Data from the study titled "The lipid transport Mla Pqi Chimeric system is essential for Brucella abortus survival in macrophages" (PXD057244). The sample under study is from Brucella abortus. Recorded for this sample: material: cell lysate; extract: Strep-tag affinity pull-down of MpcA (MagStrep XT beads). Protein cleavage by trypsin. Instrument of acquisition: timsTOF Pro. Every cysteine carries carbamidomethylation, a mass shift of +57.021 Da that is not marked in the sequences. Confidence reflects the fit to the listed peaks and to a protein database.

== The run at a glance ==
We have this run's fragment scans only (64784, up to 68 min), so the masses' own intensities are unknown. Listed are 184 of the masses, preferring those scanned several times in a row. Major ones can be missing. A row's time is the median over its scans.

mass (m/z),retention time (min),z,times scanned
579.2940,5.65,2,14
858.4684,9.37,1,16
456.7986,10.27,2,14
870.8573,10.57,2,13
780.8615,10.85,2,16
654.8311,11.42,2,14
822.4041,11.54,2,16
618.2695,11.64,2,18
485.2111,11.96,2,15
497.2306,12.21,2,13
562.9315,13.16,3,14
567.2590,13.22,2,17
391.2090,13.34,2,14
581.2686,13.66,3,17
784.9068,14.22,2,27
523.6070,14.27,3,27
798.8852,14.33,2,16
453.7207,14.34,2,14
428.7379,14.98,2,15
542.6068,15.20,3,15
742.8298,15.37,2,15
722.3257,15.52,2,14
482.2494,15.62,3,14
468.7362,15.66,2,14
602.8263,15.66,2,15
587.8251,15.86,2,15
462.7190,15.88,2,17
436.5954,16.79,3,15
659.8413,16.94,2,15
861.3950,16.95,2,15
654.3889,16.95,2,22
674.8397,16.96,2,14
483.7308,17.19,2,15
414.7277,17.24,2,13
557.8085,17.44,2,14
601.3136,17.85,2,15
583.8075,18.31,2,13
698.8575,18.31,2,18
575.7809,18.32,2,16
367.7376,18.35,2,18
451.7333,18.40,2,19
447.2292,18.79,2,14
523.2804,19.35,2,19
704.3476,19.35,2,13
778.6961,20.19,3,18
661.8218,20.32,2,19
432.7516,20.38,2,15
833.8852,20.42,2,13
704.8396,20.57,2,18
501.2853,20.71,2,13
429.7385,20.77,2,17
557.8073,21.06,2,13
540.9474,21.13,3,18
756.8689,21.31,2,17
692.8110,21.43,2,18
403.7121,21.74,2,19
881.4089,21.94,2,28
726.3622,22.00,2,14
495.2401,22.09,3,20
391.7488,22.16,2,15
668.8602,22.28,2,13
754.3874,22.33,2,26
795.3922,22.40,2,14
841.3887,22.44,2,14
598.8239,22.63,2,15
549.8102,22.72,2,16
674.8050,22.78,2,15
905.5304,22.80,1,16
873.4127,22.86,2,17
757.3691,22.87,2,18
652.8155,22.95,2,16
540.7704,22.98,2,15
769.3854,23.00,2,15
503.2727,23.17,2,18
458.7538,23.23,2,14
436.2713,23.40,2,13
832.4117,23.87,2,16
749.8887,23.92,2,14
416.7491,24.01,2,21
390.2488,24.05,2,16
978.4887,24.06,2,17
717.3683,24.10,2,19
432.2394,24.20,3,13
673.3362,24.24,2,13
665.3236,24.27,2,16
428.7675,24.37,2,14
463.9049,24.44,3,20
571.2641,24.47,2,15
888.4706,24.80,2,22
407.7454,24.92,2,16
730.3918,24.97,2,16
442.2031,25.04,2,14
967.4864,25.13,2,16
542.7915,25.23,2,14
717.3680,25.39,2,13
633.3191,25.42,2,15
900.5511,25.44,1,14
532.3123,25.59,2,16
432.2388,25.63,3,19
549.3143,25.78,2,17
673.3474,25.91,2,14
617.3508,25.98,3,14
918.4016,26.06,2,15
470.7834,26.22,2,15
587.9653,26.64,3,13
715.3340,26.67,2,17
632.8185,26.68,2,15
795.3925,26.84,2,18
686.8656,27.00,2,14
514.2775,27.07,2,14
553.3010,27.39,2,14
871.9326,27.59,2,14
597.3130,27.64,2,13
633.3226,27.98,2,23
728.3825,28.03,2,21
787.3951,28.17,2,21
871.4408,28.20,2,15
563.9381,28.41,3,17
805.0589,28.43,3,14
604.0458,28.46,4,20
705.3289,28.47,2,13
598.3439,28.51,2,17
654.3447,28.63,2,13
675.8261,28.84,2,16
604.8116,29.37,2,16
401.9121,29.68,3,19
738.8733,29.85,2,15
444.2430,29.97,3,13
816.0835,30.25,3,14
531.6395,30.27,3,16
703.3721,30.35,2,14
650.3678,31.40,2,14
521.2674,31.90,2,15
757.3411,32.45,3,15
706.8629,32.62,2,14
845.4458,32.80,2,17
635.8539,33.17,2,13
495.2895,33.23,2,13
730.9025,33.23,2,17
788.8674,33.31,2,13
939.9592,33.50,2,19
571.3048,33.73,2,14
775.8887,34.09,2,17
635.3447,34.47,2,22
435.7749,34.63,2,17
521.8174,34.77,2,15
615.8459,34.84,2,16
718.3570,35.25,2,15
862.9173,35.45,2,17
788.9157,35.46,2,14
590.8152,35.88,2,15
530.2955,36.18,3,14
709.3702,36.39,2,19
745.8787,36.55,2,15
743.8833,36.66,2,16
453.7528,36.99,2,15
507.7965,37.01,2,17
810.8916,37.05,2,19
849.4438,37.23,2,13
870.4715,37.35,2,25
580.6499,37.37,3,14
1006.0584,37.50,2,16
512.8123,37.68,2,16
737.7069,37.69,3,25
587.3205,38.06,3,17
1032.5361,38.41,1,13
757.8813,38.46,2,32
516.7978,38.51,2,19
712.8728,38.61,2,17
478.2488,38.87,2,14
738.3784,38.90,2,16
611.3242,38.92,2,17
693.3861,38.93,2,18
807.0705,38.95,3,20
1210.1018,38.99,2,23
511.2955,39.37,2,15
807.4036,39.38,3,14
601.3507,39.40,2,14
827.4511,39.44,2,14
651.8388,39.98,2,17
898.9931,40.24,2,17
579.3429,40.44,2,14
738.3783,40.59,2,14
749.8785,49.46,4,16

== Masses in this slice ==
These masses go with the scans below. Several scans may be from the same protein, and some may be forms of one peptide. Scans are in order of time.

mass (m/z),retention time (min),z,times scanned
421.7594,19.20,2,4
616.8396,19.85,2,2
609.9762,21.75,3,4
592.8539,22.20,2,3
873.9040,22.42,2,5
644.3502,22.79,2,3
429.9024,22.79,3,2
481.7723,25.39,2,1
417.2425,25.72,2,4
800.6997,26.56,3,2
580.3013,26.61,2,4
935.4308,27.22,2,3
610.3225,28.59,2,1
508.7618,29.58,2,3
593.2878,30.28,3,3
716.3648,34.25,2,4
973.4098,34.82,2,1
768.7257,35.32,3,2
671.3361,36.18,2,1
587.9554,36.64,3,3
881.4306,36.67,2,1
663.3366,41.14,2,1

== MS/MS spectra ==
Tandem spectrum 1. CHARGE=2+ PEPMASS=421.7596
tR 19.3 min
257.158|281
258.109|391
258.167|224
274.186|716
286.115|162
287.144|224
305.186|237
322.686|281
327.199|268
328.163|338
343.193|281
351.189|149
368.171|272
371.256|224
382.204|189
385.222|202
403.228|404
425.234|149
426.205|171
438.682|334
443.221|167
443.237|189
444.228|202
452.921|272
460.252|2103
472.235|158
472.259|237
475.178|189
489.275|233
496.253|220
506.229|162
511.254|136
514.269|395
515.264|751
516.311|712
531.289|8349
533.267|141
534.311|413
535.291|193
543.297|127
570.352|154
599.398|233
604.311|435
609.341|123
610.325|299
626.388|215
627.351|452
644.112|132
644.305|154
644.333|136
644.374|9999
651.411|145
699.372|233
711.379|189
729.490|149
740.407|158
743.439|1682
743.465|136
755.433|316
What each peak is:
y2	274.186
y3	403.228
y4	460.252
y5	531.289
y6	644.374
y6^2	322.686
y7	743.439
y2-NH3	257.158
y3-H2O	385.222
y4-NH3	443.221
y5-NH3	514.269
y6-NH3	627.351
AGE internal	258.109
Leading candidate: VVIAGEVR (prob. 0.99)

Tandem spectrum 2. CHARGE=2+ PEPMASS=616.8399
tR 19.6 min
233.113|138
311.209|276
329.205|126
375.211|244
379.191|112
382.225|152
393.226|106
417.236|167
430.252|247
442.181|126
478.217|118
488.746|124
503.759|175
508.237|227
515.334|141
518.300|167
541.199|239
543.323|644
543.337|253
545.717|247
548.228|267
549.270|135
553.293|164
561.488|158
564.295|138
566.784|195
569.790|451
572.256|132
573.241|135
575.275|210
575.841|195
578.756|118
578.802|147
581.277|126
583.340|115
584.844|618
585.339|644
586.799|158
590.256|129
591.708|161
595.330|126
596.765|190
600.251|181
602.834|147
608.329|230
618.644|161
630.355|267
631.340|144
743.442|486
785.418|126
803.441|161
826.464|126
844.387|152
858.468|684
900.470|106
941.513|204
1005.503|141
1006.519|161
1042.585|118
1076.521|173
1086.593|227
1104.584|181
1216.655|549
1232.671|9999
What each peak is:
y5	543.323
y6	630.355
y7	743.442
y8	858.468
y9	1005.503
y10	1104.584
b3	375.211
b3-CH4SO	311.209
parent-NH3^2	608.329
parent	1232.671
Leading candidate: KVM[Oxidation]DLSPTGIR (prob. 0.90)

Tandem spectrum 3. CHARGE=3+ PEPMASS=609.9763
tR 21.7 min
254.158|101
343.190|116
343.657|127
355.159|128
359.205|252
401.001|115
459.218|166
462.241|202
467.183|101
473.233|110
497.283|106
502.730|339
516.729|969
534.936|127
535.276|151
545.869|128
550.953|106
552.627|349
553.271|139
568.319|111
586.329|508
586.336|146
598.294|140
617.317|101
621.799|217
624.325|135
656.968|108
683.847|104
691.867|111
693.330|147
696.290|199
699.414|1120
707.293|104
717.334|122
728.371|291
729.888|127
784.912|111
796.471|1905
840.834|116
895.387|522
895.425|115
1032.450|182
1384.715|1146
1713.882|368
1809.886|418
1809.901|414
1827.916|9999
What each peak is:
y3	359.205
y5	586.329
y6	699.414
y7	796.471
y12^2	624.325
y13	1384.715
y14^2	728.371
y15^2	784.912
y16^3	552.627
b7	696.290
b10	895.387
b11	1032.450
b11^2	516.729
b13^2	621.799
y5-H2O	568.319
y13-H2O^2	683.847
b4-H2O	355.159
parent	1827.916
Leading candidate: DGSIAHDAAGHPLINPSR (prob. 0.99)

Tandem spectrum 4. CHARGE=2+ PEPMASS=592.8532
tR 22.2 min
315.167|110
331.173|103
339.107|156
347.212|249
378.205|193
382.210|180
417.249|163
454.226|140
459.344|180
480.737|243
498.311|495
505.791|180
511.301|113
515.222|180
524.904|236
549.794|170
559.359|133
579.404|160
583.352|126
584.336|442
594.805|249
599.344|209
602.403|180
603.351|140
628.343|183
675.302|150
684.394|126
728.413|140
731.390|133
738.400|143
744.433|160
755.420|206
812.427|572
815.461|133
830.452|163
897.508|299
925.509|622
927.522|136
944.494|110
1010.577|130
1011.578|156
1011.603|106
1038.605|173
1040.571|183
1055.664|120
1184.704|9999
What each peak is: none made
Leading candidate: unassigned

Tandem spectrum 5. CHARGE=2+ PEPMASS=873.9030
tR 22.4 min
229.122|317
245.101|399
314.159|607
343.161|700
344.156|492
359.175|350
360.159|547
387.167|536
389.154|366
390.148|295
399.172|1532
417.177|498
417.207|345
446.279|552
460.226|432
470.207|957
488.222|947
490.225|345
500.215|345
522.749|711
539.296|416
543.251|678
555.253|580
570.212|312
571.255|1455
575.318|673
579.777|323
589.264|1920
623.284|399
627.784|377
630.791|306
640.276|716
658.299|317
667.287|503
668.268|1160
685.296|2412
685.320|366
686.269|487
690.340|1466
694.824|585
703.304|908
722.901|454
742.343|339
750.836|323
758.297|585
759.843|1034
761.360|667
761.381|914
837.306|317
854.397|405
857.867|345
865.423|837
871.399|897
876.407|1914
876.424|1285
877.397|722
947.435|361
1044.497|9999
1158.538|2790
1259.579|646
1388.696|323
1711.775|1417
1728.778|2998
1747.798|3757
What each peak is: none made
Leading candidate: none found
A peptide near this m/z would explain some peaks: EVMGATNPANADEGTIR [z=2] - b3 360.159, y5 575.318, b6 589.264, y6 690.340, b7 703.304, y7 761.381, b9 871.399

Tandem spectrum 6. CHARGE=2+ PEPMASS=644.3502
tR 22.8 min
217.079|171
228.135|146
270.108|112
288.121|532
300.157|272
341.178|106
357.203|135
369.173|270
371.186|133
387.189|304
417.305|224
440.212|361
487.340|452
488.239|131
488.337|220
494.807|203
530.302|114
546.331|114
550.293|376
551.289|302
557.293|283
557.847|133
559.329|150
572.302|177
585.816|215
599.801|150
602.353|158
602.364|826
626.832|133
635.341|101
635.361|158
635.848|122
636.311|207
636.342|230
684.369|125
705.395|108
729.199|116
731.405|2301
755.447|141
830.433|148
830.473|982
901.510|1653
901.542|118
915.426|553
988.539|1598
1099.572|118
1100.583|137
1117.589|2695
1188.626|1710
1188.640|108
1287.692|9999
What each peak is:
y4	487.340
y5	602.364
y6	731.405
y7	830.473
y8	901.510
y9	988.539
y10	1117.589
y11	1188.626
b3	300.157
b4	387.189
b6	557.293
y6-H2O^2	357.203
y10-H2O	1099.572
y10-H2O^2	550.293
y11-H2O^2	585.816
b4-H2O	369.173
b5-H2O	440.212
parent-H2O^2	635.341
parent-NH3^2	635.848
parent	1287.692
AES-H2O internal	270.108
AES internal	288.121
y10-H2O M+1	1100.583
Leading candidate: VAESAVEDALRK (prob. 0.99)

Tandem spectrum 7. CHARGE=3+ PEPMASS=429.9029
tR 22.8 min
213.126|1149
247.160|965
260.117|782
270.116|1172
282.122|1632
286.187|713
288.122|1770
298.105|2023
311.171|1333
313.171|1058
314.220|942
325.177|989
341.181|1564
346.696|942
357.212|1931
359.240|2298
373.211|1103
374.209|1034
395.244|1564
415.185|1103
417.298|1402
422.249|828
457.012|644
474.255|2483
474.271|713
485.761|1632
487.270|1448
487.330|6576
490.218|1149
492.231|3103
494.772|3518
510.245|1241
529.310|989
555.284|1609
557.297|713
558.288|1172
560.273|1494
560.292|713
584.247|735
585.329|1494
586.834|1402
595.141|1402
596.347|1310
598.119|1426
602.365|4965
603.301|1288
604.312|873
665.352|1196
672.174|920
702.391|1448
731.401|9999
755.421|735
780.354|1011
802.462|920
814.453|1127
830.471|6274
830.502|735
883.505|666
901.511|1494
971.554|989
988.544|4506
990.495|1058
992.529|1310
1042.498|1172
Same neutral mass as scan 6, in a different charge state and at about the same time. Shared peaks include that scan's b6, y4, y5, y6, y7, y8 and y9.
What each peak is:
y4	487.330
y5	602.365
y6	731.401
y7	830.471
y8	901.511
y9	988.544
y9^2	494.772
b6	557.297
y2-NH3	286.187
y5-NH3	585.329
y8-H2O	883.505
y9-H2O^2	485.761
AVED internal	415.185
Leading candidate: VAESAVEDALRK (prob. 0.99)

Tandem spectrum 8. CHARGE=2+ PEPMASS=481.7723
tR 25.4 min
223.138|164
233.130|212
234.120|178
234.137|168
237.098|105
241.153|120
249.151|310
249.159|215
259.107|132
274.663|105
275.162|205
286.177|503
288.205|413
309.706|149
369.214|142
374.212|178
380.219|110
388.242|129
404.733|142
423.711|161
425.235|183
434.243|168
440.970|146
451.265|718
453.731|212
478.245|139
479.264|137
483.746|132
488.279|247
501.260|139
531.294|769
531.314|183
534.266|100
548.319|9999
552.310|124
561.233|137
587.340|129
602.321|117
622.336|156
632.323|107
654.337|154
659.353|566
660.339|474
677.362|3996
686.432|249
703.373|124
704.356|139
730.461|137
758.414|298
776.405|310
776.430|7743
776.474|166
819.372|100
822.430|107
What each peak is:
y2	288.205
y3	451.265
y4	548.319
y4^2	274.663
y5	677.362
y6	776.430
b3	286.177
y3-NH3	434.243
y4-NH3	531.294
y5-H2O	659.353
y5-NH3	660.339
y6-H2O	758.414
Leading candidate: SVVEPYIR (prob. 0.99)

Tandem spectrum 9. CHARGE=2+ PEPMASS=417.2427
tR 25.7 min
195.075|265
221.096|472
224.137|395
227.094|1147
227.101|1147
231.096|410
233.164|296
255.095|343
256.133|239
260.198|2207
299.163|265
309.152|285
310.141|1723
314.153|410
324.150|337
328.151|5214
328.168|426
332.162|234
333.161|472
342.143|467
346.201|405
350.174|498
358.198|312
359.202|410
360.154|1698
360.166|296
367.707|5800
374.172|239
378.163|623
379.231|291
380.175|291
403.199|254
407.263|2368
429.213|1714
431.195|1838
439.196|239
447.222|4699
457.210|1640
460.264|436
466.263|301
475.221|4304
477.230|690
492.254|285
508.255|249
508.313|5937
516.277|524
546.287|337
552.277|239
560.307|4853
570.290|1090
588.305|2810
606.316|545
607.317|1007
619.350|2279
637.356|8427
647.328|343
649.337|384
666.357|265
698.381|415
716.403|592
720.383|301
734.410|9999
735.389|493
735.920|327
What each peak is:
y2	260.198
y3	407.263
y4	508.313
y5	637.356
y6	734.410
y6^2	367.707
y5-H2O	619.350
y6-H2O	716.403
PE internal	227.101
ET internal	231.096
PET-H2O internal	310.141
PET internal	328.151
ETF-H2O internal	360.154
ETF internal	378.163
PETF internal	475.221
PETFL internal	588.305
Leading candidate: VPETFLK (prob. 0.99)

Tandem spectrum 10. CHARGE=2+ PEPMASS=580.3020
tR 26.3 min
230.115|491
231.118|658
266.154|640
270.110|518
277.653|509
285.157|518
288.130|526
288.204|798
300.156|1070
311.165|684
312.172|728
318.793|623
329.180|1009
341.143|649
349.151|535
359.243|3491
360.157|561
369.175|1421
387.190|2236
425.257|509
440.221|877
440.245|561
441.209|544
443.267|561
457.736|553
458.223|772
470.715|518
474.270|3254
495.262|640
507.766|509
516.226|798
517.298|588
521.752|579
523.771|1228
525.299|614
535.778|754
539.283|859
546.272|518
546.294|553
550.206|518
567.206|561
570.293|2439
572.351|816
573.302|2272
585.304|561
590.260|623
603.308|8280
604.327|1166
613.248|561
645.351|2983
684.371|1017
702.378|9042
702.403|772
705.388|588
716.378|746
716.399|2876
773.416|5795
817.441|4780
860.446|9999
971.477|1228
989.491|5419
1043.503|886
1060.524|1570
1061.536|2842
Against scan 6, the neutral mass is about 128.10 Da lighter. The peaks in common include scan 6's b3 and b4. Moved by the same mass: that scan's y4 to 359.243 (y3 here), y5 to 474.270 (y4 here), y6 to 603.308 (y5 here), y7 to 702.378 (y6 here), y8 to 773.416 (y7 here).
What each peak is:
y2	288.204
y3	359.243
y4	474.270
y5	603.308
y6	702.378
y7	773.416
y8	860.446
y9	989.491
y10	1060.524
b3	300.156
b4	387.190
b5	458.223
y5-H2O	585.304
y6-H2O	684.371
y9-H2O	971.477
y10-NH3	1043.503
y10-H2O^2	521.752
b4-H2O	369.175
b5-H2O	440.221
b6-H2O	539.283
Leading candidate: VAESAVEDALR (prob. 0.99)

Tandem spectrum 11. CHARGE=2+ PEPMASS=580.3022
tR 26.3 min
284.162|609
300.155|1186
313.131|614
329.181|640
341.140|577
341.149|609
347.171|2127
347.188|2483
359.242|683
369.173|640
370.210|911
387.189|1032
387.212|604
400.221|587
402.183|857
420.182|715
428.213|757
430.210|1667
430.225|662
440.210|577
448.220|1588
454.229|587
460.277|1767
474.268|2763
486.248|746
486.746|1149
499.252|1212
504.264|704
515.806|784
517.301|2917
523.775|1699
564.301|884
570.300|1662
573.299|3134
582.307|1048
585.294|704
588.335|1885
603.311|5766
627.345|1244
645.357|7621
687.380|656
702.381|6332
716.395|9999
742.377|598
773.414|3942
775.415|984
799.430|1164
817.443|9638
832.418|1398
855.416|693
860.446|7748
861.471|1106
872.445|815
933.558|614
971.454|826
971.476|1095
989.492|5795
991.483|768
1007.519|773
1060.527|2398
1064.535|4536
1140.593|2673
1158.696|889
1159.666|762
Same precursor as scan 10 and at about the same time. The peaks in common include scan 10's y3, y4, y5, y6, y7, y8, y9 and y10.
What each peak is:
y3	359.242
y4	474.268
y5	603.311
y6	702.381
y7	773.414
y7^2	387.212
y8	860.446
y9	989.492
y10	1060.527
b3	300.155
b4	387.189
y5-H2O	585.294
y9-H2O	971.476
y9-H2O^2	486.248
b4-H2O	369.173
b5-H2O	440.210
Leading candidate: VAESAVEDALR (prob. 0.99)

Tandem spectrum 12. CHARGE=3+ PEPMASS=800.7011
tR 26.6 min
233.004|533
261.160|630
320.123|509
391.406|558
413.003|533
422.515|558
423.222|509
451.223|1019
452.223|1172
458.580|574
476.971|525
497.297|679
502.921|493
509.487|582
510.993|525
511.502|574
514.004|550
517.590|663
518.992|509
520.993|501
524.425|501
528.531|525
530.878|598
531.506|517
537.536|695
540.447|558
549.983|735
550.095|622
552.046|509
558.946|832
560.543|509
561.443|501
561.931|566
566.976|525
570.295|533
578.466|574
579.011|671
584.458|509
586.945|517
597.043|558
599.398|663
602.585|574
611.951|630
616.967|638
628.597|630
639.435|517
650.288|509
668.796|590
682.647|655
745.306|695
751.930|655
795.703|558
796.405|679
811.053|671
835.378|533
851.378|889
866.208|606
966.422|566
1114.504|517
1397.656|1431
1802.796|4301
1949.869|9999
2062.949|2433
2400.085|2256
What each peak is:
y11^2	650.288
y15^2	851.378
y16	1802.796
y17	1949.869
y18	2062.949
b4	451.223
y17-H2O^2	966.422
b3-H2O	320.123
a4	423.222
parent	2400.085
Leading candidate: SSYLFTSESVSEGHPDKVCDR (prob. 0.90)

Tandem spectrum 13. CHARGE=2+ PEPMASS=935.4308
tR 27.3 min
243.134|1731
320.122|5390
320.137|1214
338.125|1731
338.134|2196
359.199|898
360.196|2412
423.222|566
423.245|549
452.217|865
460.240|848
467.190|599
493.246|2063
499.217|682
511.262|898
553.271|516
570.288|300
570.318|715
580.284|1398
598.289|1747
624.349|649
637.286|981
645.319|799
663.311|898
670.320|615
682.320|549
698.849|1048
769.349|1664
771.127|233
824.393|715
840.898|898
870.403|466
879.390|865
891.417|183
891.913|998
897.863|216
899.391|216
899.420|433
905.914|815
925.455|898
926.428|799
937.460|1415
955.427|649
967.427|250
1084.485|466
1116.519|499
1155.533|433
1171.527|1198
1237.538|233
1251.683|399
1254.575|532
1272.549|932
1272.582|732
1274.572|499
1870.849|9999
What each peak is:
y3	359.199
y5	553.271
y6	682.320
y7	769.349
y10	1084.485
y11	1171.527
y12	1272.582
y16^2	891.913
b3	338.134
b5	598.289
y12-H2O	1254.575
b3-H2O	320.122
b5-H2O	580.284
parent-H2O^2	926.428
Leading candidate: SSYLFTSESVSEGHPDK (prob. 0.99)

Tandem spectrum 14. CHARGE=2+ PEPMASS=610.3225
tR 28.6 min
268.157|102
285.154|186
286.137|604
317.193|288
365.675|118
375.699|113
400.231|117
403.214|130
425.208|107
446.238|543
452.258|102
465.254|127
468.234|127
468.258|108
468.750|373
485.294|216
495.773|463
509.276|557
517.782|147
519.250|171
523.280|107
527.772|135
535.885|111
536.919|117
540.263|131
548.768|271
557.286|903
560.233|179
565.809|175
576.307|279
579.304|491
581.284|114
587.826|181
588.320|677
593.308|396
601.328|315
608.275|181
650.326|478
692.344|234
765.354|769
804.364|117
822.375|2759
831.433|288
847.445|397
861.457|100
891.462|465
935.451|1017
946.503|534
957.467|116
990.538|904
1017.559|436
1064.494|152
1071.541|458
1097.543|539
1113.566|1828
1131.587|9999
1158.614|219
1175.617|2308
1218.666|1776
What each peak is: none made
Leading candidate: no confident match

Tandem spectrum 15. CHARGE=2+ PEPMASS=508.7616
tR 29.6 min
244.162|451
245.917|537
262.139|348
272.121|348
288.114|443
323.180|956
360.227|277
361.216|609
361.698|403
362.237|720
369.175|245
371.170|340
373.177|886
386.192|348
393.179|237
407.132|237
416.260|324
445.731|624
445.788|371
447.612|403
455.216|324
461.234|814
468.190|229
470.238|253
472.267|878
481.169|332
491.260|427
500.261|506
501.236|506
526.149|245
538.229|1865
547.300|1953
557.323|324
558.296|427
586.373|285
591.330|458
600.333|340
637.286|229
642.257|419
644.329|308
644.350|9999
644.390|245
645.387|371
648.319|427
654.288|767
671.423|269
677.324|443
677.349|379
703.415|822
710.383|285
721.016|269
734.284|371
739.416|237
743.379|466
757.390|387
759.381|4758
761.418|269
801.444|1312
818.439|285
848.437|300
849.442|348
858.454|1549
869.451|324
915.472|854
What each peak is:
y3	361.216
y4	547.300
y5	644.350
y6	759.381
y7	858.454
y8	915.472
b4	373.177
PWS internal	371.170
PWSV internal	470.238
Leading candidate: TGVDPWSVR (prob. 0.99)

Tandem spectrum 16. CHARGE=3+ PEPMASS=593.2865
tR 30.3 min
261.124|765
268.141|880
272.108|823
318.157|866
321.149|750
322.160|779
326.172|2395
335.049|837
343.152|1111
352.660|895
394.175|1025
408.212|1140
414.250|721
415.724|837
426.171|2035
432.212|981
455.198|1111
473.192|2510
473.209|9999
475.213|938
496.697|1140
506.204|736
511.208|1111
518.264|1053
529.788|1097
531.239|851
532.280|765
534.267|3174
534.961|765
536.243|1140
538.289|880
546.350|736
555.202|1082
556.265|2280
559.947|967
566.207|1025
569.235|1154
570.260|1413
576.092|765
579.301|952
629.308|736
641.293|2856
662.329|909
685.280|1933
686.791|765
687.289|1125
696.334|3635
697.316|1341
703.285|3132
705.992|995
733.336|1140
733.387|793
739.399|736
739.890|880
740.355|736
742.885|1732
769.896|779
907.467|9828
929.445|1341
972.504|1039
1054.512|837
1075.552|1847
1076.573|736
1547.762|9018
What each peak is:
y4	534.267
y7	907.467
y9	1075.552
y9^2	538.289
y13	1547.762
b5	556.265
b6	703.285
b6-H2O	685.280
PDL internal	326.172
PDLM[Oxidation] internal	473.209
PDLM[Oxidation]P internal	570.260
PDLM[Oxidation]PA internal	641.293
Leading candidate: ETPDLM[Oxidation]PAPIYYSHK (prob. 0.90)

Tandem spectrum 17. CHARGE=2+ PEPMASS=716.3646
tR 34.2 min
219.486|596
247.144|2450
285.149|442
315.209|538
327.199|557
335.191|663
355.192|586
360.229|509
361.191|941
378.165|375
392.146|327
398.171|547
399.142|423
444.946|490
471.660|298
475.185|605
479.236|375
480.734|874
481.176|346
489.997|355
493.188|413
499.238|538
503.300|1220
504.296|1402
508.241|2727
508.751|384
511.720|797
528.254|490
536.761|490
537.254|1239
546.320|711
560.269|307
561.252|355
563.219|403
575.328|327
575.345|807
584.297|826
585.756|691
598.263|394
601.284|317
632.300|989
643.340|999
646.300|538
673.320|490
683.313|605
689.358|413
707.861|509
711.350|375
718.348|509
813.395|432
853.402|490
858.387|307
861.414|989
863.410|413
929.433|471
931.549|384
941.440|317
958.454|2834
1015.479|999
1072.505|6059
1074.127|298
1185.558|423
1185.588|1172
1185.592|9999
What each peak is:
y5	503.300
y7	689.358
y9	861.414
y10	958.454
y11	1015.479
y11^2	508.241
y12	1072.505
y12^2	536.761
y13	1185.588
b2	247.144
b3	360.229
b9	858.387
b10	929.433
y10-NH3	941.440
y11-H2O^2	499.238
y13-H2O^2	584.297
parent-NH3^2	707.861
Leading candidate: FVIGGPDGDAGLTGR (prob. 0.99)

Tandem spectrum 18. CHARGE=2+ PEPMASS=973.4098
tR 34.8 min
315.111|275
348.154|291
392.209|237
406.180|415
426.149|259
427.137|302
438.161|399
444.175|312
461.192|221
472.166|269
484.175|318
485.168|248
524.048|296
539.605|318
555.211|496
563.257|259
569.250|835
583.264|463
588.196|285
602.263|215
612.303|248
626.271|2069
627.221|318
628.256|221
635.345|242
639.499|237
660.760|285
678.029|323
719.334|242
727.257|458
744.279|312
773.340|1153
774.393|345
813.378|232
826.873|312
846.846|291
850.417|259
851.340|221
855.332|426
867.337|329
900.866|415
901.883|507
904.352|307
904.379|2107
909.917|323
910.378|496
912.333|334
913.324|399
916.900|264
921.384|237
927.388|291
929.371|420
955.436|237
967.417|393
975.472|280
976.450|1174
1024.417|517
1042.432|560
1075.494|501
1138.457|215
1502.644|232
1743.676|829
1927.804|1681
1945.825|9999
What each peak is:
y3	406.180
y4	569.250
y5	626.271
y6	773.340
y7	904.379
y14	1502.644
b4	444.175
b8	744.279
b10	929.371
b11	1042.432
y17-NH3^2	900.866
b5-NH3	484.175
b6-NH3	555.211
b8-NH3	727.257
b10-NH3	912.333
b11-H2O	1024.417
parent	1945.825
Leading candidate: QGEEGAGDQGIMFGYACR (prob. 0.90)

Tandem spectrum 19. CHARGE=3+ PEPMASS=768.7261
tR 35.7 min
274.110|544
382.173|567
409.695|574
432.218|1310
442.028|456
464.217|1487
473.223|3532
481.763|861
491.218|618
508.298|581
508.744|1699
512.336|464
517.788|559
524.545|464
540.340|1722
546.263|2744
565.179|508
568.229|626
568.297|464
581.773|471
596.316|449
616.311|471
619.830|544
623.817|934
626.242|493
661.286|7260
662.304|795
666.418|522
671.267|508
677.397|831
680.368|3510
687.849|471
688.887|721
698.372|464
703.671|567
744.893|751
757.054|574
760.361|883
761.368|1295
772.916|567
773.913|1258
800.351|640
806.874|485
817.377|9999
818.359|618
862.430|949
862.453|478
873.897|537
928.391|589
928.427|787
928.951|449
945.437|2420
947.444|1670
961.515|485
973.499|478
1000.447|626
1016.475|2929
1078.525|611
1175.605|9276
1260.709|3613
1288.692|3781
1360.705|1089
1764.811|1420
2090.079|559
What each peak is:
y4	432.218
y5	546.263
y6	661.286
y7	760.361
y8	817.377
y9	945.437
y9^2	473.223
y10	1016.475
y10^2	508.744
y17	1764.811
y20	2090.079
b5	540.340
b6	677.397
b11	1175.605
b12	1288.692
b13^2	680.368
b15^2	772.916
y8-NH3	800.351
y9-H2O^2	464.217
Leading candidate: VDVLLHPQSADIAQGVDNAADR (prob. 0.99)

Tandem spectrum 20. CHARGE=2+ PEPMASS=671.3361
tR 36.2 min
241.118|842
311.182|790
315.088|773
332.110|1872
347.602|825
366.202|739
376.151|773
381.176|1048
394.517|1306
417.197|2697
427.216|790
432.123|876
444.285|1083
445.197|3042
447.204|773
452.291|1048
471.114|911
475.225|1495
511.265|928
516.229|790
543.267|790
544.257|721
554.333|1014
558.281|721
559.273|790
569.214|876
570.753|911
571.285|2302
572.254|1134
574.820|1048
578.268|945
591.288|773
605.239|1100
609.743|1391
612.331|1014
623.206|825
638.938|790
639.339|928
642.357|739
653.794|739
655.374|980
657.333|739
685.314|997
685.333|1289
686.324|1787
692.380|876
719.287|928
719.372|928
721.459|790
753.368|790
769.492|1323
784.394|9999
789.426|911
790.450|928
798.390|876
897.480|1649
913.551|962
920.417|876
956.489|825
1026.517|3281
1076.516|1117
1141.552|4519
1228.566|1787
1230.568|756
What each peak is:
y5	685.314
y6	784.394
y7	897.480
y8	1026.517
y9	1141.552
y9^2	571.285
y10	1228.566
b4	445.197
b5	558.281
b6	657.333
b6-H2O	639.339
a4	417.197
SDE internal	332.110
IVDM[Oxidation] internal	475.225
Leading candidate: ISDEIVDM[Oxidation]IYK (prob. 0.99)

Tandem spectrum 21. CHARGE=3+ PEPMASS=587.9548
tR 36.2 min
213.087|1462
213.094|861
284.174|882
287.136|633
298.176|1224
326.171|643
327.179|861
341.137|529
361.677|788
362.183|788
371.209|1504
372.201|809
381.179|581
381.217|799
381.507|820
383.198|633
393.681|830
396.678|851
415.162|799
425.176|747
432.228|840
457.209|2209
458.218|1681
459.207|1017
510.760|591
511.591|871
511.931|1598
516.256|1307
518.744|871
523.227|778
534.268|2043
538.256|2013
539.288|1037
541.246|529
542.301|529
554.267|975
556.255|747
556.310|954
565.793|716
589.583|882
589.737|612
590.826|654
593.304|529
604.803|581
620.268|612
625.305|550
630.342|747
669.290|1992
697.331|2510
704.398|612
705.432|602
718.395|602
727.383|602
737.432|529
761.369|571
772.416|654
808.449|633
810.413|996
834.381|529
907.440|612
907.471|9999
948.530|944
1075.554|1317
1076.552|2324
Against scan 16, this peptide measures about 16.00 Da lighter. Recurring here: that scan's b5, y4, y7 and y9.
What each peak is:
y2	284.174
y3	371.209
y4	534.268
y5	697.331
y6	810.413
y7	907.471
y9	1075.554
b5	556.255
y4-H2O	516.256
b2-H2O	213.087
b5-H2O	538.256
b6-H2O	669.290
PDL internal	326.171
PAPIY internal	542.301
PDLMP internal	554.267
PDLMPA internal	625.305
Leading candidate: ETPDLMPAPIYYSHK (prob. 0.99)

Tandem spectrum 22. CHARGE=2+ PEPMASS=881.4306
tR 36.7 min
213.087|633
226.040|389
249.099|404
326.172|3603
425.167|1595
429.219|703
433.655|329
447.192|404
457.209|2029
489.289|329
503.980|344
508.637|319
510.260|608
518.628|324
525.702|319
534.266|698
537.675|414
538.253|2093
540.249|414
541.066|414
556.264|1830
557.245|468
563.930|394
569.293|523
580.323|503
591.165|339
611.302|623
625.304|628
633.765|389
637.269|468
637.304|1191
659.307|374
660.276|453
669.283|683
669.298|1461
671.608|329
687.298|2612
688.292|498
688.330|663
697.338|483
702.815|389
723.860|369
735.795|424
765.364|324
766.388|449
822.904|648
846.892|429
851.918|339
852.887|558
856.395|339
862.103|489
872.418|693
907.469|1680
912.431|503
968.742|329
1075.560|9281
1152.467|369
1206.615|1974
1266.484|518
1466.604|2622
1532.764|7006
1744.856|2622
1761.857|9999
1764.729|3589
Same neutral mass as scan 21, at another charge and at about the same time. Recurring here: scan 21's b5, y4, y5, y7 and y9.
What each peak is:
y4	534.266
y5	697.338
y7	907.469
y9	1075.560
y10	1206.615
y13^2	766.388
b5	556.264
b6	687.298
b2-H2O	213.087
b4-H2O	425.167
b5-H2O	538.253
b6-H2O	669.298
a6	659.307
parent-H2O^2	872.418
parent	1761.857
PDL internal	326.172
PDLMPA internal	625.304
Leading candidate: ETPDLMPAPIYYSHK (prob. 0.90)

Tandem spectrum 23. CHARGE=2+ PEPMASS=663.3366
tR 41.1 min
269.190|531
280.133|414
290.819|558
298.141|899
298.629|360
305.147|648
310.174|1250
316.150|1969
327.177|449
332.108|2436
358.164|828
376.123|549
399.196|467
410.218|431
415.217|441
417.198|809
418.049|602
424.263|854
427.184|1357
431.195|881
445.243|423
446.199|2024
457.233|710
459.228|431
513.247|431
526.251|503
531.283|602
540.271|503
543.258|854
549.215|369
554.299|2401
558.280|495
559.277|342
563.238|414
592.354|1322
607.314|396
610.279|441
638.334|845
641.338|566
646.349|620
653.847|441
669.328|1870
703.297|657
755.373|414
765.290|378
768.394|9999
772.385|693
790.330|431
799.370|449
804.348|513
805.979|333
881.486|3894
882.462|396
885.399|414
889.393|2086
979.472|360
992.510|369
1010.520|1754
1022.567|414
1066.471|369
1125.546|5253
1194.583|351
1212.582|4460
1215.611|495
Relative to scan 20, this peptide measures about 16.00 Da lighter. Shared peaks include that scan's b5. Shifted by that mass: scan 20's y5 to 669.328, y6 to 768.394, y7 to 881.486, y8 to 1010.520, y9 to 1125.546.
What each peak is:
y2	310.174
y4	554.299
y5	669.328
y6	768.394
y7	881.486
y8	1010.520
y9	1125.546
y10	1212.582
b3	316.150
b5	558.280
b7	772.385
y8-H2O	992.510
y10-H2O	1194.583
b3-H2O	298.141
b4-H2O	427.184
b5-H2O	540.271
b8-H2O	885.399
SDE internal	332.108
DEI internal	358.164
IVDM internal	459.228
Leading candidate: ISDEIVDMIYK (prob. 0.99)

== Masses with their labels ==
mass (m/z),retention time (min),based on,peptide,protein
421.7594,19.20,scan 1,VVIAGEVR,metK
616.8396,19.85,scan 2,KVM[Oxidation]DLSPTGIR,metK
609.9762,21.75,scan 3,DGSIAHDAAGHPLINPSR,metK
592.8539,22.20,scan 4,unknown,-
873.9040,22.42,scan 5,unknown,-
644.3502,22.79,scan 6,VAESAVEDALRK,metK
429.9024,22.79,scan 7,VAESAVEDALRK,metK
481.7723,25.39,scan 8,SVVEPYIR,metK
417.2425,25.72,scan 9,VPETFLK,metK
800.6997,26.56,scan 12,SSYLFTSESVSEGHPDKVCDR,metK
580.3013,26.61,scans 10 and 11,VAESAVEDALR,metK
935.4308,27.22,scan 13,SSYLFTSESVSEGHPDK,metK
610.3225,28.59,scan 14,unknown,-
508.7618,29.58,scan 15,TGVDPWSVR,metK
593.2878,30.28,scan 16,ETPDLM[Oxidation]PAPIYYSHK,metK
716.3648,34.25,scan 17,FVIGGPDGDAGLTGR,metK
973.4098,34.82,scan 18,QGEEGAGDQGIMFGYACR,metK
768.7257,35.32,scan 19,VDVLLHPQSADIAQGVDNAADR,metK
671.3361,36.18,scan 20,ISDEIVDM[Oxidation]IYK,metK
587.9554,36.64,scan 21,ETPDLMPAPIYYSHK,metK
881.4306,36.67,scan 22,ETPDLMPAPIYYSHK,metK
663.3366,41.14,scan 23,ISDEIVDMIYK,metK

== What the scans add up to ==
- Scans 1, 2, 3, 6, 7, 8, 9, 10, 11, 12, 13, 15, 16, 17, 18, 19, 20, 21, 22 and 23: 15 peptides of Methionine adenosyltransferase (metK, Q57AA5). These scans cover residues 4-35, 40-48, 60-74, 78-95, 121-175, 235-242, 264-278 and 354-375 of its 421 residues.